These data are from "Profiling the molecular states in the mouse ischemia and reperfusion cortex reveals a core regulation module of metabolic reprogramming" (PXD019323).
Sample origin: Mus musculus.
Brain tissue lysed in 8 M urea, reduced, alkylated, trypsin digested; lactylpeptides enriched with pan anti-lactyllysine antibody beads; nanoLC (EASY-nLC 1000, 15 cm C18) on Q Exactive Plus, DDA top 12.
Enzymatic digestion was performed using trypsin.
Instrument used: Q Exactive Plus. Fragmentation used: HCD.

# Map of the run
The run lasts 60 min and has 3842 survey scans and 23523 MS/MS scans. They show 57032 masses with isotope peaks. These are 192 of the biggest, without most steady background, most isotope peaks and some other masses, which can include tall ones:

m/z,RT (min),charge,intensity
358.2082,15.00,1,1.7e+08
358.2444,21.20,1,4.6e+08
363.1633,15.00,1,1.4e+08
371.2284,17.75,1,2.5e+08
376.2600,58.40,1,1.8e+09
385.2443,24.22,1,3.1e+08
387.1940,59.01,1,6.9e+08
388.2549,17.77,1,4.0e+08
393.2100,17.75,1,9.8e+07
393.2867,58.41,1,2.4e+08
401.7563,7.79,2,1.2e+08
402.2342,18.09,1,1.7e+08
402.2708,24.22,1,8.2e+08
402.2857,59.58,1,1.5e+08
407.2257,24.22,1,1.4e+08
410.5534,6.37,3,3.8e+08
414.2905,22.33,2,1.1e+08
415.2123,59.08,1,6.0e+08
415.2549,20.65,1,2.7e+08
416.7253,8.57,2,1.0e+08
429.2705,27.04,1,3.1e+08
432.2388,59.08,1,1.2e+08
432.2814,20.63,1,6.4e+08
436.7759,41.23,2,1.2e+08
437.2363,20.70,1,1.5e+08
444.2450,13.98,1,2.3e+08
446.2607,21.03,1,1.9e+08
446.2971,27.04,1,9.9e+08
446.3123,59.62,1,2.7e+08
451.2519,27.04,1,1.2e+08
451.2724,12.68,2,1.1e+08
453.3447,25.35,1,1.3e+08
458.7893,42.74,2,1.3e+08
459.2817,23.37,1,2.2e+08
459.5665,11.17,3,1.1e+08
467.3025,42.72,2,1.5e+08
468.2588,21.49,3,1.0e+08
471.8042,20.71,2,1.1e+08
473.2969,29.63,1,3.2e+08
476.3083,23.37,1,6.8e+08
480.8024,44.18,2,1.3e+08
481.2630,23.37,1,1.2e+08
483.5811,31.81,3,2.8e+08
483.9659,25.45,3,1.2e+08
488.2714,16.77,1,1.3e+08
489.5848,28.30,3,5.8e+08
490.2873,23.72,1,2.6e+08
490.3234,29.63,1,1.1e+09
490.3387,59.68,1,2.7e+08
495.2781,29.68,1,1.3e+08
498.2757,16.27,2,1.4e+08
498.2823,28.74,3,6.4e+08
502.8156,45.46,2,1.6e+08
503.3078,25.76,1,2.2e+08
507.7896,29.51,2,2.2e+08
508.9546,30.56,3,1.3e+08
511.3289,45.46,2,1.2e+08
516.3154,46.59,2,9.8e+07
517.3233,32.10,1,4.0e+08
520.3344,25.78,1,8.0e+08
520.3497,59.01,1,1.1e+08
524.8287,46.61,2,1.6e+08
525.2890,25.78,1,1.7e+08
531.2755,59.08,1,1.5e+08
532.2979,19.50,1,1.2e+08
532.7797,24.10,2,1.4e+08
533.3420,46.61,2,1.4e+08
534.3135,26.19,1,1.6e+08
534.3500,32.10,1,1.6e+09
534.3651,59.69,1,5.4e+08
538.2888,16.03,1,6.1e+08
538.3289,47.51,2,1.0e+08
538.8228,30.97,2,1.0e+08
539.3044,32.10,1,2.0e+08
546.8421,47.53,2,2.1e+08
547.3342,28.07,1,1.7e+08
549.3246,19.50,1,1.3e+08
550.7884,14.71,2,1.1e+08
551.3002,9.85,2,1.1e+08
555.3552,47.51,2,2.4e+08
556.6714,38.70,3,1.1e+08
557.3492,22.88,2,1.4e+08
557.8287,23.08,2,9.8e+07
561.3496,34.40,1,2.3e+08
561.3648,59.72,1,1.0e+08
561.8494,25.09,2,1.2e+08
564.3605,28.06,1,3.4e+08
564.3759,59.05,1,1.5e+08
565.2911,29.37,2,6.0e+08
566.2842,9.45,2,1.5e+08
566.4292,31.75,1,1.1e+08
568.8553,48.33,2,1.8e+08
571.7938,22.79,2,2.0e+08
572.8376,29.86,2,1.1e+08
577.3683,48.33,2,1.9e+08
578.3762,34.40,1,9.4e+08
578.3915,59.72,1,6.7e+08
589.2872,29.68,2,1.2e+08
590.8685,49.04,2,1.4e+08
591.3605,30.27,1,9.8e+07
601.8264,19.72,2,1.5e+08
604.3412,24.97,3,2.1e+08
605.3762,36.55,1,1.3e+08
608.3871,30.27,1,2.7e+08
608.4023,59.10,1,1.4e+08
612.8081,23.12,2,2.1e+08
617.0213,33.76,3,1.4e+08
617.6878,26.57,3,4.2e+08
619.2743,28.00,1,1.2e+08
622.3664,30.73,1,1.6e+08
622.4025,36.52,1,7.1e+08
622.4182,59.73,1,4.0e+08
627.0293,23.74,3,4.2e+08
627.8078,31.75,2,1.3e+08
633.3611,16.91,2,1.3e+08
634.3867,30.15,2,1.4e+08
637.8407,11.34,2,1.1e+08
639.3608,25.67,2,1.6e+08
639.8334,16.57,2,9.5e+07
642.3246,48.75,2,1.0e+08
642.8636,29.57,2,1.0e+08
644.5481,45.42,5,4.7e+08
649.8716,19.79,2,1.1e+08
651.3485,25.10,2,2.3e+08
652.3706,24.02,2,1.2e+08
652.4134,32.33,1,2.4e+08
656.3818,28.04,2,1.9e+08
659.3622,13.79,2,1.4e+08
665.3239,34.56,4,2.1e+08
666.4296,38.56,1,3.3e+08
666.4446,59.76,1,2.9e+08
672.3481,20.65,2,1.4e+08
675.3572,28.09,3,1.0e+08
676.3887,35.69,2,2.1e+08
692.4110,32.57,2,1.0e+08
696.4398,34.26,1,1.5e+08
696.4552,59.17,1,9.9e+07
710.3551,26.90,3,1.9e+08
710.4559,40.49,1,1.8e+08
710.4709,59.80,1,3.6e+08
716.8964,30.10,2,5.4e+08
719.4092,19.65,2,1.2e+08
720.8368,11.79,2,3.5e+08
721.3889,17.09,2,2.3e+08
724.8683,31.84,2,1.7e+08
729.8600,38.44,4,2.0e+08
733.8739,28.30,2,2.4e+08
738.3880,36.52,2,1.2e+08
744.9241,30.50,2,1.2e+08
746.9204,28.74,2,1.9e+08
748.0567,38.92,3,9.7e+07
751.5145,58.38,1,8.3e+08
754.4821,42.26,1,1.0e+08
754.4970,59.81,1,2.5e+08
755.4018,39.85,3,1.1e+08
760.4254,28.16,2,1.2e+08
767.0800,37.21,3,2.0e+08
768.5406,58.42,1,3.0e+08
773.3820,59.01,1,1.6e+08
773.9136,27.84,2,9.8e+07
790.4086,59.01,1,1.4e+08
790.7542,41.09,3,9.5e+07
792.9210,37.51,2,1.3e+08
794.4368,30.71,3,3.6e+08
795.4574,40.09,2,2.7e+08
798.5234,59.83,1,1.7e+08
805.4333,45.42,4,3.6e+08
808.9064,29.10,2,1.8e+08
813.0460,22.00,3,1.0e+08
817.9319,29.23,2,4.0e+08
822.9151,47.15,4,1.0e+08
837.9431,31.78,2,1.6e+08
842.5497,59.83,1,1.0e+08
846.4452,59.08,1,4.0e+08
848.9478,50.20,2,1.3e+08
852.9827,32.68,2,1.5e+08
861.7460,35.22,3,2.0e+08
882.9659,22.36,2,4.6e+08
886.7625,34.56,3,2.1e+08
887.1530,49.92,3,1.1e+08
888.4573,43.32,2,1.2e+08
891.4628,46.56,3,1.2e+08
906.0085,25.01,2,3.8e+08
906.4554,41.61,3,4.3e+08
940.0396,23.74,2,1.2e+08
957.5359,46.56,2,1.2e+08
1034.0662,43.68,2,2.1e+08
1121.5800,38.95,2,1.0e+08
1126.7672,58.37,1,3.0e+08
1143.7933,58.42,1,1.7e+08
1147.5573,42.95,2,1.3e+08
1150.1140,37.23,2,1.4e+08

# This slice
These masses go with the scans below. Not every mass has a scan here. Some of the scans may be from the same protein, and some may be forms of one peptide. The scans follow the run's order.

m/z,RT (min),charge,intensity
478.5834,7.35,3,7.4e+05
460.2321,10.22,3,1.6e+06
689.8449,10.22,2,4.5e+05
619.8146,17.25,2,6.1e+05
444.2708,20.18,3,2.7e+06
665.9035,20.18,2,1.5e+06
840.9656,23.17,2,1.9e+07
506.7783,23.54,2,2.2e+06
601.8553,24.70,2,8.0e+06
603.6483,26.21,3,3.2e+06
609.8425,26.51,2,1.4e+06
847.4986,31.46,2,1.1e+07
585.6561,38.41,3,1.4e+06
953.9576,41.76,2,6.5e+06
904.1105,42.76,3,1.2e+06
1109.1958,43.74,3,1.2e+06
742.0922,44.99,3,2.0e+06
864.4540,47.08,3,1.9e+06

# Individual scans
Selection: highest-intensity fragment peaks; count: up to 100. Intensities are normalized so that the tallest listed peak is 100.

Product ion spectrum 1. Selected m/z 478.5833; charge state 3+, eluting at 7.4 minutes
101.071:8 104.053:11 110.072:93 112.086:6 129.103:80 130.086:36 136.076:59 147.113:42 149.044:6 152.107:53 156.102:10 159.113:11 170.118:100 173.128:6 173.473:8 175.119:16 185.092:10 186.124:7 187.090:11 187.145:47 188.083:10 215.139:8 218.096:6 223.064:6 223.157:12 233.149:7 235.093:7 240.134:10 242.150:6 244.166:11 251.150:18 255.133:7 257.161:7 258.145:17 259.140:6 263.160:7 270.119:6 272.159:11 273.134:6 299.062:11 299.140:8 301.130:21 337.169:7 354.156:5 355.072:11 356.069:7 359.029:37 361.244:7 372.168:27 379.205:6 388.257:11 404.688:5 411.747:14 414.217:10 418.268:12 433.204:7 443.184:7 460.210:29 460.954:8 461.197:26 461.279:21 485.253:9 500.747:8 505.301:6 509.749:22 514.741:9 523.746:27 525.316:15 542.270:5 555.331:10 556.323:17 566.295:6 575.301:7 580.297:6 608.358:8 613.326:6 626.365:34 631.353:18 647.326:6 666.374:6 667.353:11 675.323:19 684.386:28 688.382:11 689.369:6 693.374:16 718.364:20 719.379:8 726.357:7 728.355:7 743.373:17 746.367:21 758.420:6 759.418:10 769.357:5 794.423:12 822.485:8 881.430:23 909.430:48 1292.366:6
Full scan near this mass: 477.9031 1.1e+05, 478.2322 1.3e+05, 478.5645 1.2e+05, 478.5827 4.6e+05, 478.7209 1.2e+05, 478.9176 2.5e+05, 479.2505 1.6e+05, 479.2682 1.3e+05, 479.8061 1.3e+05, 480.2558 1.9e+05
Matched peaks:
147.113 → y1
388.257 → y3
525.316 → y4
263.160 → y4++
688.382 → y5
759.418 → y6
461.197 → b4
675.323 → b5
746.367 → b6
909.430 → b7
523.746 → b8++
580.297 → b9++
129.103 → y1-H2O
130.086 → y1-NH3
257.161 → y2-H2O
258.145 → y2-NH3
443.184 → b4-H2O
728.355 → b6-H2O
514.741 → b8-H2O++
718.364 → a6
881.430 → a7
372.168 → internal-AYH
414.217 → internal-YHL
485.253 → internal-AYHL
101.071 → Q immonium
110.072 → H immonium
112.086 → R-NH3 immonium
136.076 → Y immonium
Proposed peptide: RC[Carbamidomethyl]GSK[hydroxyisobutyryl]AYHLQK
Reliability: good, 90%
Source protein: Large ribosomal subunit protein eL37 (Rpl37, Q9D823)

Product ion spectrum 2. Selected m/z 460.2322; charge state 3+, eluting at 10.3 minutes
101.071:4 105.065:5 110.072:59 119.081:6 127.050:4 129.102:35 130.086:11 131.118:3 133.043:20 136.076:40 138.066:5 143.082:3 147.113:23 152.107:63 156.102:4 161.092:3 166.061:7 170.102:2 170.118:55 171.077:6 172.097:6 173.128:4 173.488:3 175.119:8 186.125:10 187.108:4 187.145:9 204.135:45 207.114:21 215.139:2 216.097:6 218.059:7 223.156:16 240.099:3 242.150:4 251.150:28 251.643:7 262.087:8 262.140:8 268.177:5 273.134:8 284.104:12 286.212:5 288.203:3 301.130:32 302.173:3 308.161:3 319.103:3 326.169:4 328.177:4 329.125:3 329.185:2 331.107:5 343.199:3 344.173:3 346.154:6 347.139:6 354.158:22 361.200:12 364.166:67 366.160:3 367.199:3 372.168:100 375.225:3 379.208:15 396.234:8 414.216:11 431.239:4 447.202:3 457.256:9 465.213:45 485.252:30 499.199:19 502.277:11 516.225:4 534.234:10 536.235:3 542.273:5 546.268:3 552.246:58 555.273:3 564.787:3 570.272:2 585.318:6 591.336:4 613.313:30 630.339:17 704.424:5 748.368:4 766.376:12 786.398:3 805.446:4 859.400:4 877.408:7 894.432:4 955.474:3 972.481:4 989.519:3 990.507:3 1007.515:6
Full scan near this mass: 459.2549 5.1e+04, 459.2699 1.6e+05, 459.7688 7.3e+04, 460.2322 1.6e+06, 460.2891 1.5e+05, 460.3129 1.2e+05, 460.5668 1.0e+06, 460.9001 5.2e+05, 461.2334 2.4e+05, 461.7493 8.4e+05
Matched peaks:
147.113 → y1
204.135 → y2
364.166 → y3
465.213 → y4
552.246 → y5
766.376 → y6
894.432 → y7
1007.515 → y8
372.168 → b3
485.252 → b4
613.313 → b5
129.102 → y1-H2O
130.086 → y1-NH3
186.125 → y2-H2O
187.108 → y2-NH3
346.154 → y3-H2O
347.139 → y3-NH3
447.202 → y4-H2O
534.234 → y5-H2O
748.368 → y6-H2O
877.408 → y7-NH3
989.519 → y8-H2O
354.158 → b3-H2O
207.114 → a2
344.173 → a3
457.256 → a4
585.318 → a5
218.059 → internal-C[Carbamidomethyl]G
223.156 → internal-HL-CO
242.150 → internal-LQ
251.150 → internal-HL
262.087 → internal-TC[Carbamidomethyl]
273.134 → internal-YH-CO
301.130 → internal-YH
302.173 → internal-K[hydroxyisobutyryl]S
343.199 → internal-QK[hydroxyisobutyryl]
379.208 → internal-HLQ
414.216 → internal-YHL
542.273 → internal-YHLQ
101.071 → Q immonium
110.072 → H immonium
133.043 → C(cam) immonium
136.076 → Y immonium
Proposed peptide: AYHLQK[hydroxyisobutyryl]STC[Carbamidomethyl]GK
Reliability: good, 90%
Source protein: Large ribosomal subunit protein eL37 (Rpl37, Q9D823)

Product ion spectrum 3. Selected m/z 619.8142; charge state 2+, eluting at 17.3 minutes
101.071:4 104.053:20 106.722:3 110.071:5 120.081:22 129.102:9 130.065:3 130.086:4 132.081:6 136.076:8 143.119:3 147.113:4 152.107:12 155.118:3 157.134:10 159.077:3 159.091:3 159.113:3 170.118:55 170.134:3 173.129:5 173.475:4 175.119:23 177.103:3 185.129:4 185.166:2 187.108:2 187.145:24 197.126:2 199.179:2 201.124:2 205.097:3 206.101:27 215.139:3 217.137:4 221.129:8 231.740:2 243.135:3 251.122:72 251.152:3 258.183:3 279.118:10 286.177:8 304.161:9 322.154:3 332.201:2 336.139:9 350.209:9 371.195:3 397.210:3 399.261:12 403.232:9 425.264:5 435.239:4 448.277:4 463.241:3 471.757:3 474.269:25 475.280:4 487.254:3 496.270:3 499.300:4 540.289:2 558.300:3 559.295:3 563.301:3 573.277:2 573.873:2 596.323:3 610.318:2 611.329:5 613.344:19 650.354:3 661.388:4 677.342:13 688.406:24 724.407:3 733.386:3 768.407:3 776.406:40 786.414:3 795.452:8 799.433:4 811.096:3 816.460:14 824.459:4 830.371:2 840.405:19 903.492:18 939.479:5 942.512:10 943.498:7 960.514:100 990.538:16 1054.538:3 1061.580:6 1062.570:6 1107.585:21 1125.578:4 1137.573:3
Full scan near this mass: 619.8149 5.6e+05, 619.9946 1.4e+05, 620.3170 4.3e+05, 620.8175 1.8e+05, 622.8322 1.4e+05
Matched peaks:
175.119 → y1
304.161 → y2
403.232 → y3
474.269 → y4
688.406 → y5
816.460 → y6
903.492 → y7
960.514 → y8
1107.585 → y9
279.118 → b2
336.139 → b3
799.433 → y6-NH3
942.512 → y8-H2O
471.757 → y8-H2O++
251.122 → a2
177.103 → internal-FG-CO
205.097 → internal-FG
258.183 → internal-K[hydroxyisobutyryl]A-CO
286.177 → internal-K[hydroxyisobutyryl]A
487.254 → internal-GSQK[hydroxyisobutyryl]
101.071 → Q immonium
104.053 → M immonium
120.081 → F immonium
Proposed peptide: MFGSQK[hydroxyisobutyryl]AVER
Reliability: good, 90%
Source protein: Potassium/sodium hyperpolarization-activated cyclic nucleotide-gated channel 2 (Hcn2, O88703) (or a close relative)

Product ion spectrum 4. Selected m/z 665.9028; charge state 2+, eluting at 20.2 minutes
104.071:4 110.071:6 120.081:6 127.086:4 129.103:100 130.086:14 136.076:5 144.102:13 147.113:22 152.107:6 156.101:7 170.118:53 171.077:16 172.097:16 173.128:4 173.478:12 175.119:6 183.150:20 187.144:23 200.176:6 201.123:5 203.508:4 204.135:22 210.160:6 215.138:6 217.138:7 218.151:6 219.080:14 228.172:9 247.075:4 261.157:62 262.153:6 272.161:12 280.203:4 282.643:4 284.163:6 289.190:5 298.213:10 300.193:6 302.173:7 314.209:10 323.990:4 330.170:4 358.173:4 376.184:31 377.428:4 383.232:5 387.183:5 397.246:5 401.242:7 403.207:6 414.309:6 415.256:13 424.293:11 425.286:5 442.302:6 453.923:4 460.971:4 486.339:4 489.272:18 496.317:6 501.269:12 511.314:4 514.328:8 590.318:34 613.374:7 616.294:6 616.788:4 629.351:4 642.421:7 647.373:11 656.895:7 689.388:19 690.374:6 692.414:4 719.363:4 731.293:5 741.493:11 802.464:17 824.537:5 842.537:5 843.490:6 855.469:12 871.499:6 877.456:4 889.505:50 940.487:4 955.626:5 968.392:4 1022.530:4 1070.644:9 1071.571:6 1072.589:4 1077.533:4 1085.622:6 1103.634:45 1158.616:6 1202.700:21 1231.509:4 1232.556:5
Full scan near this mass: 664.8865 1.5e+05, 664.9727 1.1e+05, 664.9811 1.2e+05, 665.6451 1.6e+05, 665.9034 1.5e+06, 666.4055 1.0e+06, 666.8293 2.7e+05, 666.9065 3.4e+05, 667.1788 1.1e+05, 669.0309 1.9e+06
Matched peaks:
147.113 → y1
204.135 → y2
261.157 → y3
376.184 → y4
489.272 → y5
590.318 → y6
689.388 → y7
802.464 → y8
889.505 → y9
1103.634 → y10
1202.700 → y11
228.172 → b2
442.302 → b3
642.421 → b5
741.493 → b6
842.537 → b7
955.626 → b8
1070.644 → b9
129.103 → y1-H2O
130.086 → y1-NH3
358.173 → y4-H2O
871.499 → y9-H2O
1085.622 → y10-H2O
210.160 → b2-H2O
424.293 → b3-H2O
824.537 → b7-H2O
200.176 → a2
414.309 → a3
656.895 → precursor-H2O++
173.128 → internal-SL-CO
187.144 → internal-TL-CO
201.123 → internal-SL
215.138 → internal-TL
284.163 → internal-K[hydroxyisobutyryl]S-H2O
300.193 → internal-SLV
302.173 → internal-K[hydroxyisobutyryl]S
314.209 → internal-VK[hydroxyisobutyryl]
330.170 → internal-TLD
383.232 → internal-VK[hydroxyisobutyryl]S-H2O
397.246 → internal-K[hydroxyisobutyryl]SL-H2O
401.242 → internal-VK[hydroxyisobutyryl]S
415.256 → internal-K[hydroxyisobutyryl]SL
514.328 → internal-VK[hydroxyisobutyryl]SL
Proposed peptide: KVK[hydroxyisobutyryl]SLVTLDGGK
Reliability: good, 90%
Source protein: Fatty acid-binding protein, heart (Fabp3, P11404)

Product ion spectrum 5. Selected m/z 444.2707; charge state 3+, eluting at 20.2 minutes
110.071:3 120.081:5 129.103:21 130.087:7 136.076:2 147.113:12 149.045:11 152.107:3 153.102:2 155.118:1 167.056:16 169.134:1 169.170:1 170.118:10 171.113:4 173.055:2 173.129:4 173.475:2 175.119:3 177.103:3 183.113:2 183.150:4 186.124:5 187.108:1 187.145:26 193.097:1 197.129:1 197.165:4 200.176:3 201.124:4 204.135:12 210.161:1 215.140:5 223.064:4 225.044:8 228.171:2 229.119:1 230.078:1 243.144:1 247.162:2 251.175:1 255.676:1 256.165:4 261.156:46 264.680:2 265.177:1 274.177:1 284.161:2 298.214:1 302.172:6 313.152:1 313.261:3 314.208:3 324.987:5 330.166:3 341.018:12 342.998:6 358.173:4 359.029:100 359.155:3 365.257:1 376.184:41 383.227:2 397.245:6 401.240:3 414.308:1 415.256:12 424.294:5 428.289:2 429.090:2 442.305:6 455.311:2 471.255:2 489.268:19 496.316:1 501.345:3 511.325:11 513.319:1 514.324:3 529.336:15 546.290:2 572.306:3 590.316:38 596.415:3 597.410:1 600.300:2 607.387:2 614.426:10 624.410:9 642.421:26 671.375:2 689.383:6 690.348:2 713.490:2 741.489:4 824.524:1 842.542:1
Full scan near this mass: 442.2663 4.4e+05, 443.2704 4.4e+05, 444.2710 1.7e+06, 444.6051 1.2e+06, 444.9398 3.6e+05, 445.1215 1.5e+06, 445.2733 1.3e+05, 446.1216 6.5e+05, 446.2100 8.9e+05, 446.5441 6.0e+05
The same neutral mass as scan 4, in a different charge state and at about the same time. Recurring here: scan 4's b7, y1, y2, y3, y4, y5, y6 and y7.
Matched peaks:
147.113 → y1
204.135 → y2
261.156 → y3
376.184 → y4
489.268 → y5
590.316 → y6
689.383 → y7
228.171 → b2
442.305 → b3
529.336 → b4
642.421 → b5
741.489 → b6
842.542 → b7
129.103 → y1-H2O
130.087 → y1-NH3
186.124 → y2-H2O
187.108 → y2-NH3
243.144 → y3-H2O
358.173 → y4-H2O
359.155 → y4-NH3
471.255 → y5-H2O
572.306 → y6-H2O
671.375 → y7-H2O
210.161 → b2-H2O
424.294 → b3-H2O
511.325 → b4-H2O
256.165 → b4-H2O++
624.410 → b5-H2O
824.524 → b7-H2O
200.176 → a2
414.308 → a3
614.426 → a5
713.490 → a6
173.055 → internal-DG
173.129 → internal-SL-CO
183.113 → internal-SL-H2O
187.145 → internal-TL-CO
197.129 → internal-TL-H2O
201.124 → internal-SL
215.140 → internal-TL
229.119 → internal-LD
230.078 → internal-DGG
274.177 → internal-K[hydroxyisobutyryl]S-CO
284.161 → internal-K[hydroxyisobutyryl]S-H2O
302.172 → internal-K[hydroxyisobutyryl]S
314.208 → internal-VK[hydroxyisobutyryl]
330.166 → internal-TLD
383.227 → internal-VK[hydroxyisobutyryl]S-H2O
397.245 → internal-K[hydroxyisobutyryl]SL-H2O
401.240 → internal-VK[hydroxyisobutyryl]S
415.256 → internal-K[hydroxyisobutyryl]SL
514.324 → internal-VK[hydroxyisobutyryl]SL
Proposed peptide: KVK[hydroxyisobutyryl]SLVTLDGGK
Reliability: fair, 75%
Other contenders: K[hydroxyisobutyryl]VKSLVTLDGGK (speculative, 10%)
The peaks do not settle the modification site.
Source protein: Fatty acid-binding protein, heart (Fabp3, P11404)

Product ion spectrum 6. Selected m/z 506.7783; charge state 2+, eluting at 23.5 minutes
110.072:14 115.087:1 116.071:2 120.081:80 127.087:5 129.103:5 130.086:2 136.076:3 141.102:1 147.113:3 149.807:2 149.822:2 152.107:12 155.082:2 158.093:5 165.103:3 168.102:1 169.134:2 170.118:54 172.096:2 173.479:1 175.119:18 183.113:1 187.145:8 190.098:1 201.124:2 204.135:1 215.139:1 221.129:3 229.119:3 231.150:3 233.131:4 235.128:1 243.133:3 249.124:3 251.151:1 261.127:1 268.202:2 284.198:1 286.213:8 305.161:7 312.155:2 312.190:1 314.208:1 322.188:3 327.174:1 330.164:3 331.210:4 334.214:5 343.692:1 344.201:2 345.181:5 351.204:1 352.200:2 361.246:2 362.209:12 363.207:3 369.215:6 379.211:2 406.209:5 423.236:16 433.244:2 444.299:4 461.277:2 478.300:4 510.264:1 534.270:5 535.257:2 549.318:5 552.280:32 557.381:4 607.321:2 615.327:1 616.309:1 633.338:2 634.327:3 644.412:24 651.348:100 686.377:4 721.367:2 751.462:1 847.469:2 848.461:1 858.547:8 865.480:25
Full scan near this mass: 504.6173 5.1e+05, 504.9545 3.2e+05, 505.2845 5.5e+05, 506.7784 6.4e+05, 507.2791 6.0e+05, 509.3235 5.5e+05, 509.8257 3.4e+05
Matched peaks:
175.119 → y1
322.188 → y2
423.236 → y3
552.280 → y4
651.348 → y5
865.480 → y6
433.244 → y6++
362.209 → b2
461.277 → b3
158.093 → y1-NH3
305.161 → y2-NH3
406.209 → y3-NH3
534.270 → y4-H2O
535.257 → y4-NH3
633.338 → y5-H2O
634.327 → y5-NH3
847.469 → y6-H2O
848.461 → y6-NH3
344.201 → b2-H2O
345.181 → b2-NH3
334.214 → a2
201.124 → internal-VE-CO
221.129 → internal-TF-CO
229.119 → internal-VE
249.124 → internal-TF
286.213 → internal-K[hydroxyisobutyryl]V-CO
312.155 → internal-VET-H2O
314.208 → internal-K[hydroxyisobutyryl]V
330.164 → internal-VET
120.081 → F immonium
Proposed peptide: FK[hydroxyisobutyryl]VETFR
Reliability: good, 90%
Source protein: Phosphatidylethanolamine-binding protein 1 (Pebp1, P70296)

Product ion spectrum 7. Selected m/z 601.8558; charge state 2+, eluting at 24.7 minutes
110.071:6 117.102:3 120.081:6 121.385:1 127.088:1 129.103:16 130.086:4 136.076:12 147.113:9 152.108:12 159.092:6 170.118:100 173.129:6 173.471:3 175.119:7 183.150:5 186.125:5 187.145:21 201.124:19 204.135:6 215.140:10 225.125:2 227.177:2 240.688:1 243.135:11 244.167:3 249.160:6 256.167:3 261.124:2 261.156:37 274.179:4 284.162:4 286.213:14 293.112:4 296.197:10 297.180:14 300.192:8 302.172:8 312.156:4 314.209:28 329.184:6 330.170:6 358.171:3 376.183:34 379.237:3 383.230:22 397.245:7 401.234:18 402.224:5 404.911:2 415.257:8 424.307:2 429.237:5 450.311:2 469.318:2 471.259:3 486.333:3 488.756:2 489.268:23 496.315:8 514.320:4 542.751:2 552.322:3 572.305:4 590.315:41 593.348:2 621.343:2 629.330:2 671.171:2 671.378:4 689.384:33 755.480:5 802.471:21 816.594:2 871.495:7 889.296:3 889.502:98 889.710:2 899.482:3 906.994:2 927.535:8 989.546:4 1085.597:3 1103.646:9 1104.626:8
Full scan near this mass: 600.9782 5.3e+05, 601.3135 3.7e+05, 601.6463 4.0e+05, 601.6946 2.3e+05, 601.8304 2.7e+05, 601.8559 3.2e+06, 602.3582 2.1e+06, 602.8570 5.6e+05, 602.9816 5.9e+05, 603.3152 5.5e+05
Against scan 4, this peptide measures about 128.09 Da lighter. Recurring here: scan 4's y2, y3, y4, y5, y6, y7, y8 and y9. Shifted by that mass: that scan's b3 to 314.209 (b2 here), b5 to 514.320 (b4 here).
Matched peaks:
147.113 → y1
204.135 → y2
261.156 → y3
376.183 → y4
489.268 → y5
590.315 → y6
689.384 → y7
802.471 → y8
889.502 → y9
552.322 → y10++
314.209 → b2
514.320 → b4
129.103 → y1-H2O
130.086 → y1-NH3
186.125 → y2-H2O
358.171 → y4-H2O
471.259 → y5-H2O
572.305 → y6-H2O
671.378 → y7-H2O
871.495 → y9-H2O
296.197 → b2-H2O
297.180 → b2-NH3
383.230 → b3-H2O
496.315 → b4-H2O
286.213 → a2
486.333 → a4
173.129 → internal-SL-CO
187.145 → internal-TL-CO
201.124 → internal-SL
215.140 → internal-TL
274.179 → internal-K[hydroxyisobutyryl]S-CO
284.162 → internal-K[hydroxyisobutyryl]S-H2O
300.192 → internal-SLV
302.172 → internal-K[hydroxyisobutyryl]S
312.156 → internal-TLD-H2O
330.170 → internal-TLD
397.245 → internal-K[hydroxyisobutyryl]SL-H2O
415.257 → internal-K[hydroxyisobutyryl]SL
429.237 → internal-VTLD
Proposed peptide: VK[hydroxyisobutyryl]SLVTLDGGK
Reliability: good, 90%
Source protein: Fatty acid-binding protein, heart (Fabp3, P11404)

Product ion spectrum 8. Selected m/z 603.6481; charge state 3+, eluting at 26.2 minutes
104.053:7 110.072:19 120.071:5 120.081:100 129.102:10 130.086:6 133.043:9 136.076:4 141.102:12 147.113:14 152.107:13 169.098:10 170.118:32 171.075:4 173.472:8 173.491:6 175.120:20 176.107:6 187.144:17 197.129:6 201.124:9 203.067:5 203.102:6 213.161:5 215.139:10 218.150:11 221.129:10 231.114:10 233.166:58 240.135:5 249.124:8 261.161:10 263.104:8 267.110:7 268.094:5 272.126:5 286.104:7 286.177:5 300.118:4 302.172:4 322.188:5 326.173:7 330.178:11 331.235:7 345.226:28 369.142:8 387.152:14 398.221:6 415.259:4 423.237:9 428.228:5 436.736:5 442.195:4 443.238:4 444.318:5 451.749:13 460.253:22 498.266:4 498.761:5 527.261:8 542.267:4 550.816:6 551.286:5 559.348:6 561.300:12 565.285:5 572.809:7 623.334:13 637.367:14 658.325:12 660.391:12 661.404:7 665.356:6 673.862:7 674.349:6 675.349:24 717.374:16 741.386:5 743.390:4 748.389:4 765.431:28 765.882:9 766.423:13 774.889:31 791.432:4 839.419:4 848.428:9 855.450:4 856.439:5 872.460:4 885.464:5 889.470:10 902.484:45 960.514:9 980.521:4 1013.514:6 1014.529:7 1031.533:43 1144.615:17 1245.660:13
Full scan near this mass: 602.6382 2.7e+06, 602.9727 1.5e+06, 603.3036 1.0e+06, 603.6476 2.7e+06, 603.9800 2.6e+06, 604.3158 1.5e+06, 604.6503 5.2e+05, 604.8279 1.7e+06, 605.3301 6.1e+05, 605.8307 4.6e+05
Matched peaks:
175.120 → y1
322.188 → y2
423.237 → y3
637.367 → y4
765.431 → y5
902.484 → y6
451.749 → y6++
1031.533 → y7
1144.615 → y8
572.809 → y8++
1245.660 → y9
623.334 → y9++
673.862 → y10++
717.374 → y11++
774.889 → y12++
848.428 → y13++
261.161 → b2
748.389 → y5-NH3
885.464 → y6-NH3
443.238 → y6-NH3++
1013.514 → y7-H2O
665.356 → y10-NH3++
765.882 → y12-H2O++
839.419 → y13-H2O++
233.166 → a2
187.144 → internal-TL-CO
197.129 → internal-TL-H2O
203.067 → internal-DS
203.102 → internal-TT
215.139 → internal-TL
221.129 → internal-TF-CO
231.114 → internal-TF-H2O
249.124 → internal-TF
263.104 → internal-FD
267.110 → internal-EH
110.072 → H immonium
120.081 → F immonium
Proposed peptide: LFDSTTLEHQK[hydroxyisobutyryl]TFR
Reliability: good, 90%
Source protein: Eukaryotic translation initiation factor 3 subunit I (Eif3i, Q9QZD9)

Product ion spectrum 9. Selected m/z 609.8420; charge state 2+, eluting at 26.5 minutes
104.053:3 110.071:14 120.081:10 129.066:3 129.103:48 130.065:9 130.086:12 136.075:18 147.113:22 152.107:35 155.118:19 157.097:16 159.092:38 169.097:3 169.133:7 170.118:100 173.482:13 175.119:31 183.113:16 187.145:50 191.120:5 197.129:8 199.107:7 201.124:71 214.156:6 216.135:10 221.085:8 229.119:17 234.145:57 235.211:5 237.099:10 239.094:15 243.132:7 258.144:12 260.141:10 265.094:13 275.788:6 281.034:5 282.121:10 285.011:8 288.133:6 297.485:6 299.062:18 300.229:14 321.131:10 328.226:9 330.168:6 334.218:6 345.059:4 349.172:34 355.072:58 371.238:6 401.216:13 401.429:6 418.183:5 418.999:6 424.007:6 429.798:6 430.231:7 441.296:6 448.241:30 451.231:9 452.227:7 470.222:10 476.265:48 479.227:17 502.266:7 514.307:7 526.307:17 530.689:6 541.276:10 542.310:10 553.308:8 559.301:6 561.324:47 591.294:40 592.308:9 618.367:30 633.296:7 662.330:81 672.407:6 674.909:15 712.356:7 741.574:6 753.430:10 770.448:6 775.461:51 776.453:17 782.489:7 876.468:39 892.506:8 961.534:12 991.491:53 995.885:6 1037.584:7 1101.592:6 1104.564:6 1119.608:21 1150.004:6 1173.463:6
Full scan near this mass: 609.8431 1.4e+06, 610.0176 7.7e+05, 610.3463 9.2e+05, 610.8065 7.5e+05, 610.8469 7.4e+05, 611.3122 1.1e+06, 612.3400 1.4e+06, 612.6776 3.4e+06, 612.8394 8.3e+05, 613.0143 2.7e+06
Matched peaks:
147.113 → y1
234.145 → y2
349.172 → y3
448.241 → y4
561.324 → y5
775.461 → y6
961.534 → y7
1119.608 → y9
157.097 → b2
258.144 → b3
130.086 → y1-NH3
216.135 → y2-H2O
430.231 → y4-H2O
1101.592 → y9-H2O
753.430 → b6-H2O
129.103 → a2
502.266 → internal-TWK[hydroxyisobutyryl]
159.092 → W immonium
Proposed peptide: VGTWK[hydroxyisobutyryl]LVDSK
Reliability: good, 90%
Source protein: Fatty acid-binding protein, heart (Fabp3, P11404)

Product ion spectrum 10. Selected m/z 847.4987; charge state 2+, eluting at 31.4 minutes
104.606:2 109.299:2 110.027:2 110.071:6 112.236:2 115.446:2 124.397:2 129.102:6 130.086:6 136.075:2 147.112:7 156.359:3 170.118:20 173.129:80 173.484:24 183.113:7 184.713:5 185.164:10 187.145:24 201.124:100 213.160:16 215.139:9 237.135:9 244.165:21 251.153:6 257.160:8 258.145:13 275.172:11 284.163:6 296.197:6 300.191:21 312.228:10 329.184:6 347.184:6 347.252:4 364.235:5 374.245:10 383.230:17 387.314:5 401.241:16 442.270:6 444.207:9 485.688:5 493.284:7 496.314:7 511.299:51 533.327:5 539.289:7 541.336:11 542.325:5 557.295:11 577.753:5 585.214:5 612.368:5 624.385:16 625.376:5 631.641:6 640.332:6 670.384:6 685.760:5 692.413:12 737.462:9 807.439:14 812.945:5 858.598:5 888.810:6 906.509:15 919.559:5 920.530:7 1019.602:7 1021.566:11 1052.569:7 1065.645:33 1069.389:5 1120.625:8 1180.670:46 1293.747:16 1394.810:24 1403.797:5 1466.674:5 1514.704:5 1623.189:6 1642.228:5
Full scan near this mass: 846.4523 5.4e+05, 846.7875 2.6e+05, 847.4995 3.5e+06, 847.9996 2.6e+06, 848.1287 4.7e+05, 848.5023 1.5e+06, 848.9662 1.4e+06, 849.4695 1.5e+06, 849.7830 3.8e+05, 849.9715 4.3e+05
Matched peaks:
147.112 → y1
275.172 → y2
374.245 → y3
511.299 → y4
624.385 → y5
737.462 → y6
1065.645 → y9
533.327 → y9++
1180.670 → y10
1293.747 → y11
1394.810 → y12
201.124 → b2
300.191 → b3
401.241 → b4
129.102 → y1-H2O
130.086 → y1-NH3
257.160 → y2-H2O
258.145 → y2-NH3
183.113 → b2-H2O
383.230 → b4-H2O
496.314 → b5-H2O
173.129 → a2
185.164 → internal-LV-CO
187.145 → internal-TL-CO
213.160 → internal-LV
215.139 → internal-TL
237.135 → internal-HV
329.184 → internal-GGK[hydroxyisobutyryl]
364.235 → internal-LIH
442.270 → internal-GGK[hydroxyisobutyryl]L
444.207 → internal-DGGK[hydroxyisobutyryl]
110.071 → H immonium
Proposed peptide: SLVTLDGGK[hydroxyisobutyryl]LIHVQK
Reliability: good, 90%
Source protein: Fatty acid-binding protein, heart (Fabp3, P11404)

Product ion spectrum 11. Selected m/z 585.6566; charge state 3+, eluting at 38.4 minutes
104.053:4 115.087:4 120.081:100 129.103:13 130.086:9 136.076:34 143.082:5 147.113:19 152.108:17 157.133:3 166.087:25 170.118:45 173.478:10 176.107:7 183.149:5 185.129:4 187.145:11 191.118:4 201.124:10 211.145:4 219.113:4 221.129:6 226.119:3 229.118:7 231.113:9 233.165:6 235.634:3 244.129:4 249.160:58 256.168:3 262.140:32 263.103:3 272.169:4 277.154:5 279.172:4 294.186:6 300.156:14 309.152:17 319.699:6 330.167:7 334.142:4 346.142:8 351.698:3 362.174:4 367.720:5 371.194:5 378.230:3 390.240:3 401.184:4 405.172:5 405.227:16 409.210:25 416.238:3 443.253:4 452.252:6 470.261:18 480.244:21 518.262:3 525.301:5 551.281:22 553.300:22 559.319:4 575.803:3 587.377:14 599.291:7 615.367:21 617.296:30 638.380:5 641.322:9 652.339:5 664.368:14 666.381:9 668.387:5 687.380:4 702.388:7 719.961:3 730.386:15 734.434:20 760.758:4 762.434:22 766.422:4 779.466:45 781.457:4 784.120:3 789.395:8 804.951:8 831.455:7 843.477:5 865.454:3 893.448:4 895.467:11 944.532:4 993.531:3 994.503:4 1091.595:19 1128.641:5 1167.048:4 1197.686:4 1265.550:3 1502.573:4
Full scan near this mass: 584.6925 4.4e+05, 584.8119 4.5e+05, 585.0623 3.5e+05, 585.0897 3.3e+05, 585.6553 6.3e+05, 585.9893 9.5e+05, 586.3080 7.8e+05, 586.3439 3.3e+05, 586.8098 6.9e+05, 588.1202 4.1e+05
Matched peaks:
147.113 → y1
262.140 → y2
409.210 → y3
480.244 → y4
551.281 → y5
664.368 → y6
993.531 → y8
405.227 → b3
615.367 → b5
762.434 → b6
1091.595 → b8
129.103 → y1-H2O
130.086 → y1-NH3
244.129 → y2-H2O
231.113 → b2-H2O
221.129 → a2
734.434 → a6
256.168 → internal-LAA
300.156 → internal-DLA
334.142 → internal-AFD
371.194 → internal-DLAA
443.253 → internal-K[hydroxyisobutyryl]DL
120.081 → F immonium
Proposed peptide: FTRPLFK[hydroxyisobutyryl]DLAAFDK
Reliability: good, 90%
Source protein: Leukotriene A-4 hydrolase (Lta4h, P24527)

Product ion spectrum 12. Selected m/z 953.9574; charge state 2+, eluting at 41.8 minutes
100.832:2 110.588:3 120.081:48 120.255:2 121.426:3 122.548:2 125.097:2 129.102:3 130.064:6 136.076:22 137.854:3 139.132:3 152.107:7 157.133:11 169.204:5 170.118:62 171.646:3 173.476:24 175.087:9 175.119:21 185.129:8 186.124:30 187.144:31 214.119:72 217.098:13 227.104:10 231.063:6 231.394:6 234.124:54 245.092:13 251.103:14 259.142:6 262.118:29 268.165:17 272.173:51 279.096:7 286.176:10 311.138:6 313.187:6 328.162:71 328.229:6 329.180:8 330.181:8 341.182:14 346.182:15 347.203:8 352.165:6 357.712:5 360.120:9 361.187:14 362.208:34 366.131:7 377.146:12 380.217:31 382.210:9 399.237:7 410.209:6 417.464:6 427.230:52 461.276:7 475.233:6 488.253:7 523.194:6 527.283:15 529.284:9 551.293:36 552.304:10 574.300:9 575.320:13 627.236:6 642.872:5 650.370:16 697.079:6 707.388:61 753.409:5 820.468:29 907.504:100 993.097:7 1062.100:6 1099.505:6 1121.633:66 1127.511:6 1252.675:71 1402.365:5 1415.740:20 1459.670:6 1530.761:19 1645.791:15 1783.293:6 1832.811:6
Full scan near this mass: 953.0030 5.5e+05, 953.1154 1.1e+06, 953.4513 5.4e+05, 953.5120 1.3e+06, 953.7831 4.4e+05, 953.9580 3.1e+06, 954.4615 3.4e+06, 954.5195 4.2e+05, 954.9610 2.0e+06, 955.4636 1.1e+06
Matched peaks:
175.119 → y1
347.203 → y3
551.293 → y5
650.370 → y6
707.388 → y7
820.468 → y8
907.504 → y9
1121.633 → y10
1252.675 → y11
1415.740 → y12
1530.761 → y13
1645.791 → y14
262.118 → b2
377.146 → b3
259.142 → y2-NH3
330.181 → y3-NH3
245.092 → b2-NH3
360.120 → b3-NH3
234.124 → a2
214.119 → internal-GVG
231.063 → internal-DD
251.103 → internal-DY-CO
279.096 → internal-DY
346.182 → internal-MK[hydroxyisobutyryl]
361.187 → internal-GVGF
120.081 → F immonium
136.076 → Y immonium
Proposed peptide: NFDDYMK[hydroxyisobutyryl]SLGVGFATR
Reliability: good, 90%
Source protein: Fatty acid-binding protein, heart (Fabp3, P11404)

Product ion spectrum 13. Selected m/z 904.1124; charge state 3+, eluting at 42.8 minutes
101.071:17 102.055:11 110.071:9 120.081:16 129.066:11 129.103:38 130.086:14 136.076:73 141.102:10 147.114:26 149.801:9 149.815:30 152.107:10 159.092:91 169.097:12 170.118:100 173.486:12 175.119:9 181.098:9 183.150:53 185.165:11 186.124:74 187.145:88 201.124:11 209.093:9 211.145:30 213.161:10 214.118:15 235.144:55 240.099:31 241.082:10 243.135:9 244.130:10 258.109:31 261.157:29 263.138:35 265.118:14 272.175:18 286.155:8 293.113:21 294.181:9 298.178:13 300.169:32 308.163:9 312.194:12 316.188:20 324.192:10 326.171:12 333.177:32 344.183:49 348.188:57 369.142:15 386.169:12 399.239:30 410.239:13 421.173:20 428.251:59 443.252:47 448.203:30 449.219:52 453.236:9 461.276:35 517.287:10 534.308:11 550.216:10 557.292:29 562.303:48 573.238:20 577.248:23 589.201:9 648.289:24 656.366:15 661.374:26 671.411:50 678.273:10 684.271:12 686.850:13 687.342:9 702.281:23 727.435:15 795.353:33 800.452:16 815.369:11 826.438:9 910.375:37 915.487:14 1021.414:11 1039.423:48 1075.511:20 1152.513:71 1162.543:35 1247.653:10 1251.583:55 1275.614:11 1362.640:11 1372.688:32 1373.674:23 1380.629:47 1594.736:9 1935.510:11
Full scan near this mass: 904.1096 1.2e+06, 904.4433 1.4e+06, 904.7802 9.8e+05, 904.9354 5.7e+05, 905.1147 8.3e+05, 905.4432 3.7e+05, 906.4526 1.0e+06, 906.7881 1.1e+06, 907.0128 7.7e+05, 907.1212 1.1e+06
Matched peaks:
147.114 → y1
261.157 → y2
348.188 → y3
461.276 → y4
671.411 → y6
800.452 → y7
915.487 → y8
1075.511 → y9
1162.543 → y10
1275.614 → y11
1372.688 → y12
686.850 → y12++
263.138 → b2
449.219 → b3
562.303 → b4
661.374 → b5
129.103 → y1-H2O
130.086 → y1-NH3
244.130 → y2-NH3
235.144 → a2
534.308 → a4
298.178 → internal-PLS
386.169 → internal-QEQ
399.239 → internal-VWL
421.173 → internal-YEQ
428.251 → internal-ILSN
550.216 → internal-YEQE
573.238 → internal-PLSC[Carbamidomethyl]D
702.281 → internal-PLSC[Carbamidomethyl]DE
101.071 → Q immonium
102.055 → E immonium
136.076 → Y immonium
159.092 → W immonium
Proposed peptide: YVWLVYEQEQPLSC[Carbamidomethyl]DEPILSNK
Reliability: firm, 99%
Source protein: Phosphatidylethanolamine-binding protein 1 (Pebp1, P70296)

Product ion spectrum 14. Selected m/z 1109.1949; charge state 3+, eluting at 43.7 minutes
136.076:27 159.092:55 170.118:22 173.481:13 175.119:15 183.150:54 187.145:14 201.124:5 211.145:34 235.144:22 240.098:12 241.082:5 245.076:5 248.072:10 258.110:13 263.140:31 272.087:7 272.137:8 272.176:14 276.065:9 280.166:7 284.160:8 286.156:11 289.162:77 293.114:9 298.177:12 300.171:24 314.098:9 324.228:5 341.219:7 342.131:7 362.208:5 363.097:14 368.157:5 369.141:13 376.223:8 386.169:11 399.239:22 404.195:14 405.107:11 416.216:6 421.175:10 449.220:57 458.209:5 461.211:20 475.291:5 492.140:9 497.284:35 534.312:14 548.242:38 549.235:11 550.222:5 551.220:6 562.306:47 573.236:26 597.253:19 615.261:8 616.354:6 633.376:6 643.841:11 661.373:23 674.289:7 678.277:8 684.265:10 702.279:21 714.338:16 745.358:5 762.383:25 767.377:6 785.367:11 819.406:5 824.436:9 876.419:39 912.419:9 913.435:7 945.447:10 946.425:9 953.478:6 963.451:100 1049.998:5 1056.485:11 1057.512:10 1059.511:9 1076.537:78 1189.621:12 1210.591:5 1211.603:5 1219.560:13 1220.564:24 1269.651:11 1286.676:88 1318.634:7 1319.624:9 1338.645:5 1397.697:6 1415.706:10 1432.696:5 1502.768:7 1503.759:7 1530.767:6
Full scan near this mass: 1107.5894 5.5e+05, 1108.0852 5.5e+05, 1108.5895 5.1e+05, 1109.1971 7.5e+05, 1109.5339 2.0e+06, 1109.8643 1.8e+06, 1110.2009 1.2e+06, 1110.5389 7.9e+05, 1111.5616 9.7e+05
Against scan 13, the neutral mass is about 615.25 Da heavier. The peaks in common include scan 13's b2, b3, b4 and b5. Moved by the same mass: scan 13's y2 to 876.419 (y7 here), y3 to 963.451 (y8 here), y4 to 1076.537 (y9 here), y6 to 1286.676 (y11 here), y7 to 1415.706 (y12 here).
Matched peaks:
175.119 → y1
289.162 → y2
461.211 → y4
548.242 → y5
762.383 → y6
876.419 → y7
963.451 → y8
1076.537 → y9
1189.621 → y10
1286.676 → y11
643.841 → y11++
1415.706 → y12
263.140 → b2
449.220 → b3
562.306 → b4
661.373 → b5
824.436 → b6
953.478 → b7
1210.591 → b9
1338.645 → b10
272.137 → y2-NH3
745.358 → y6-NH3
945.447 → y8-H2O
946.425 → y8-NH3
1059.511 → y9-NH3
1269.651 → y11-NH3
1397.697 → y12-H2O
1049.998 → y18-NH3++
235.144 → a2
534.312 → a4
633.376 → a5
183.150 → internal-PL-CO
201.124 → internal-LS
211.145 → internal-PL
240.098 → internal-EQ-H2O
245.076 → internal-DE
248.072 → internal-SC[Carbamidomethyl]
258.110 → internal-EQ
272.176 → internal-WL-CO
276.065 → internal-C[Carbamidomethyl]D
280.166 → internal-PLS-H2O
286.156 → internal-VW
293.114 → internal-YE
298.177 → internal-PLS
300.171 → internal-WL
324.228 → internal-PIL
342.131 → internal-DEP
363.097 → internal-SC[Carbamidomethyl]D
368.157 → internal-QEQ-H2O
376.223 → internal-LVY
386.169 → internal-QEQ
399.239 → internal-VWL
405.107 → internal-C[Carbamidomethyl]DE
416.216 → internal-SNK[hydroxyisobutyryl]
421.175 → internal-YEQ
458.209 → internal-PLSC[Carbamidomethyl]
492.140 → internal-SC[Carbamidomethyl]DE
573.236 → internal-PLSC[Carbamidomethyl]D
702.279 → internal-PLSC[Carbamidomethyl]DE
136.076 → Y immonium
159.092 → W immonium
1211.603 → b9 M+1
Proposed peptide: YVWLVYEQEQPLSC[Carbamidomethyl]DEPILSNK[hydroxyisobutyryl]SGDNR
Reliability: good, 90%
Source protein: Phosphatidylethanolamine-binding protein 1 (Pebp1, P70296)

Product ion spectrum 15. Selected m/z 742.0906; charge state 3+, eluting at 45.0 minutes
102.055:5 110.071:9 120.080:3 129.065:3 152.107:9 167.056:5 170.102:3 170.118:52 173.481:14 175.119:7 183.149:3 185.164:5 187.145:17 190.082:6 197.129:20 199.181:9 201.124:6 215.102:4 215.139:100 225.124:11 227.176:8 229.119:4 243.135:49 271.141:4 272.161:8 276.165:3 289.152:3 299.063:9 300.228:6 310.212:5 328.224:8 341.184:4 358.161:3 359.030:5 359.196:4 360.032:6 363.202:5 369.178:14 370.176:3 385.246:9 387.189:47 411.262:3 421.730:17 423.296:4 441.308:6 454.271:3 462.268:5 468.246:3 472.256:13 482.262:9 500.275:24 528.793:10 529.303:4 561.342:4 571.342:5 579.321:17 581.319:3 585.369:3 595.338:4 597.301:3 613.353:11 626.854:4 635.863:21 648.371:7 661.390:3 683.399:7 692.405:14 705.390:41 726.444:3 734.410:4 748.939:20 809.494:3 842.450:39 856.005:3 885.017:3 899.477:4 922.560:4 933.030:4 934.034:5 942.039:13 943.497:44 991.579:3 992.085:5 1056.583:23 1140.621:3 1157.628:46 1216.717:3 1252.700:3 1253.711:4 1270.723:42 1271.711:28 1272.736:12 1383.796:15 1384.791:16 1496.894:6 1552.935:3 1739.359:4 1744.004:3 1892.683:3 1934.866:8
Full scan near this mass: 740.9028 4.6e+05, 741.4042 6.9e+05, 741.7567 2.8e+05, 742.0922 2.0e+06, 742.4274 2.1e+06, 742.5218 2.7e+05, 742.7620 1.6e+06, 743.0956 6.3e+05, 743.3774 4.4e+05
Matched peaks:
175.119 → y1
276.165 → y2
363.202 → y3
462.268 → y4
561.342 → y5
648.371 → y6
705.390 → y7
842.450 → y8
421.730 → y8++
943.497 → y9
472.256 → y9++
1056.583 → y10
528.793 → y10++
1157.628 → y11
579.321 → y11++
1270.723 → y12
635.863 → y12++
1383.796 → y13
692.405 → y13++
1496.894 → y14
748.939 → y14++
856.005 → y15++
942.039 → y17++
991.579 → y18++
243.135 → b2
272.161 → y5-H2O++
1140.621 → y11-NH3
1252.700 → y12-H2O
626.854 → y12-H2O++
933.030 → y17-H2O++
225.124 → b2-H2O
683.399 → b12-NH3++
102.055 → a1
215.139 → a2
199.181 → internal-LI-CO
215.102 → internal-VD
227.176 → internal-LI
300.228 → internal-K[hydroxyisobutyryl]L-CO
328.224 → internal-K[hydroxyisobutyryl]L
385.246 → internal-GK[hydroxyisobutyryl]L
387.189 → internal-DGK[hydroxyisobutyryl]
441.308 → internal-K[hydroxyisobutyryl]LI
500.275 → internal-DGK[hydroxyisobutyryl]L
110.071 → H immonium
992.085 → y18++ M+1
1253.711 → y12-H2O M+1
1384.791 → y13 M+1
Proposed peptide: ELVDGK[hydroxyisobutyryl]LILTLTHGSVVSTR
Reliability: good, 90%
Source protein: Fatty acid-binding protein, heart (Fabp3, P11404)

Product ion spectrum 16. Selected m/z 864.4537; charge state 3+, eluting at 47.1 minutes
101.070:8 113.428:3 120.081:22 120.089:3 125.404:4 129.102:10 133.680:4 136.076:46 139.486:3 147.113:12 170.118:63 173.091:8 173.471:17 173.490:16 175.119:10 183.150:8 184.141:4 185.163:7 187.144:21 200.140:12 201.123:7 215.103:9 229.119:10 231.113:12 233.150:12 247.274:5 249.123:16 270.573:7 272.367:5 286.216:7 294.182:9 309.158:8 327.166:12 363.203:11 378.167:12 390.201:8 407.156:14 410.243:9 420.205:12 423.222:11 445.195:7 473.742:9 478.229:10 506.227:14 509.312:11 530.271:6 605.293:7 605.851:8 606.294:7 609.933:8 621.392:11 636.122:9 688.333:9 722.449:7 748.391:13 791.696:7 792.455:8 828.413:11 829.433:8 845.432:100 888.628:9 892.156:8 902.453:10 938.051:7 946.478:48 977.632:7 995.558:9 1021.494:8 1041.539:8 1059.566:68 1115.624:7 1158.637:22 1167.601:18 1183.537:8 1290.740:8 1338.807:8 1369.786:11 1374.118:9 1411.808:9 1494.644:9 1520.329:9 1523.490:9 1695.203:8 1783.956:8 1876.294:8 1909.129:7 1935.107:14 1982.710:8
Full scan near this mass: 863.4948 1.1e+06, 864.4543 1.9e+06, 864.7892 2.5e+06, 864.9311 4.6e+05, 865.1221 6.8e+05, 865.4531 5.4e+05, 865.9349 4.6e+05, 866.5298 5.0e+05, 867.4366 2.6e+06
Matched peaks:
175.119 → y1
420.205 → y3
845.432 → y7
423.222 → y7++
946.478 → y8
473.742 → y8++
1059.566 → y9
1158.637 → y10
215.103 → b2
378.167 → b3
506.227 → b5
605.293 → b6
828.413 → y7-NH3
1041.539 → y9-H2O
688.333 → b7-H2O
478.229 → a5
309.158 → internal-PTQ-H2O
327.166 → internal-PTQ
407.156 → internal-DYAG
445.195 → internal-TVDE
101.070 → Q immonium
136.076 → Y immonium
Proposed peptide: VDYAGVTVDELGK[hydroxyisobutyryl]VLTPTQVMNR
Reliability: good, 90%
Source protein: Phosphatidylethanolamine-binding protein 1 (Pebp1, P70296)

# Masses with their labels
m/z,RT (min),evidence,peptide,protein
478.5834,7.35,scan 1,RC[Carbamidomethyl]GSK[hydroxyisobutyryl]AYHLQK,Rpl37
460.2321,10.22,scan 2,AYHLQK[hydroxyisobutyryl]STC[Carbamidomethyl]GK,Rpl37
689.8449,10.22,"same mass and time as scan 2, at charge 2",AYHLQK[hydroxyisobutyryl]STC[Carbamidomethyl]GK,Rpl37
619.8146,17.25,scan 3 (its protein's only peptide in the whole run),MFGSQK[hydroxyisobutyryl]AVER,Hcn2 (or a close relative) (rests on one peptide)
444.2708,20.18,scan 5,KVK[hydroxyisobutyryl]SLVTLDGGK (site uncertain),Fabp3
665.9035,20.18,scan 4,KVK[hydroxyisobutyryl]SLVTLDGGK,Fabp3
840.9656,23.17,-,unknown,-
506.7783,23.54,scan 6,FK[hydroxyisobutyryl]VETFR,Pebp1
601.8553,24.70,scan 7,VK[hydroxyisobutyryl]SLVTLDGGK,Fabp3
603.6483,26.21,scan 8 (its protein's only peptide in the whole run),LFDSTTLEHQK[hydroxyisobutyryl]TFR,Eif3i (rests on one peptide)
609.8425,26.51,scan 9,VGTWK[hydroxyisobutyryl]LVDSK,Fabp3
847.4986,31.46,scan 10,SLVTLDGGK[hydroxyisobutyryl]LIHVQK,Fabp3
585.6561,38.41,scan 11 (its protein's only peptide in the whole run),FTRPLFK[hydroxyisobutyryl]DLAAFDK,Lta4h (rests on one peptide)
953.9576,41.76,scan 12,NFDDYMK[hydroxyisobutyryl]SLGVGFATR,Fabp3
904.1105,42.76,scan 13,YVWLVYEQEQPLSC[Carbamidomethyl]DEPILSNK,Pebp1
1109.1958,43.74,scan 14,YVWLVYEQEQPLSC[Carbamidomethyl]DEPILSNK[hydroxyisobutyryl]SGDNR,Pebp1
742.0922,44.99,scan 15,ELVDGK[hydroxyisobutyryl]LILTLTHGSVVSTR,Fabp3
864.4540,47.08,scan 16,VDYAGVTVDELGK[hydroxyisobutyryl]VLTPTQVMNR,Pebp1

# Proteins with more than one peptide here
- Scans 1 and 2: 2 peptides of Large ribosomal subunit protein eL37 (Rpl37, Q9D823). These scans cover residues 21-36 of its 97 residues.
- Scans 4, 5, 7, 9, 10, 12 and 15: 6 peptides of Fatty acid-binding protein, heart (Fabp3, P11404). These scans cover residues 6-31, 80-97 and 108-127 of its 133 residues.
- Scans 6, 13, 14 and 16: 4 peptides of Phosphatidylethanolamine-binding protein 1 (Pebp1, P70296). These scans cover residues 27-49, 120-146 and 149-155 of its 187 residues.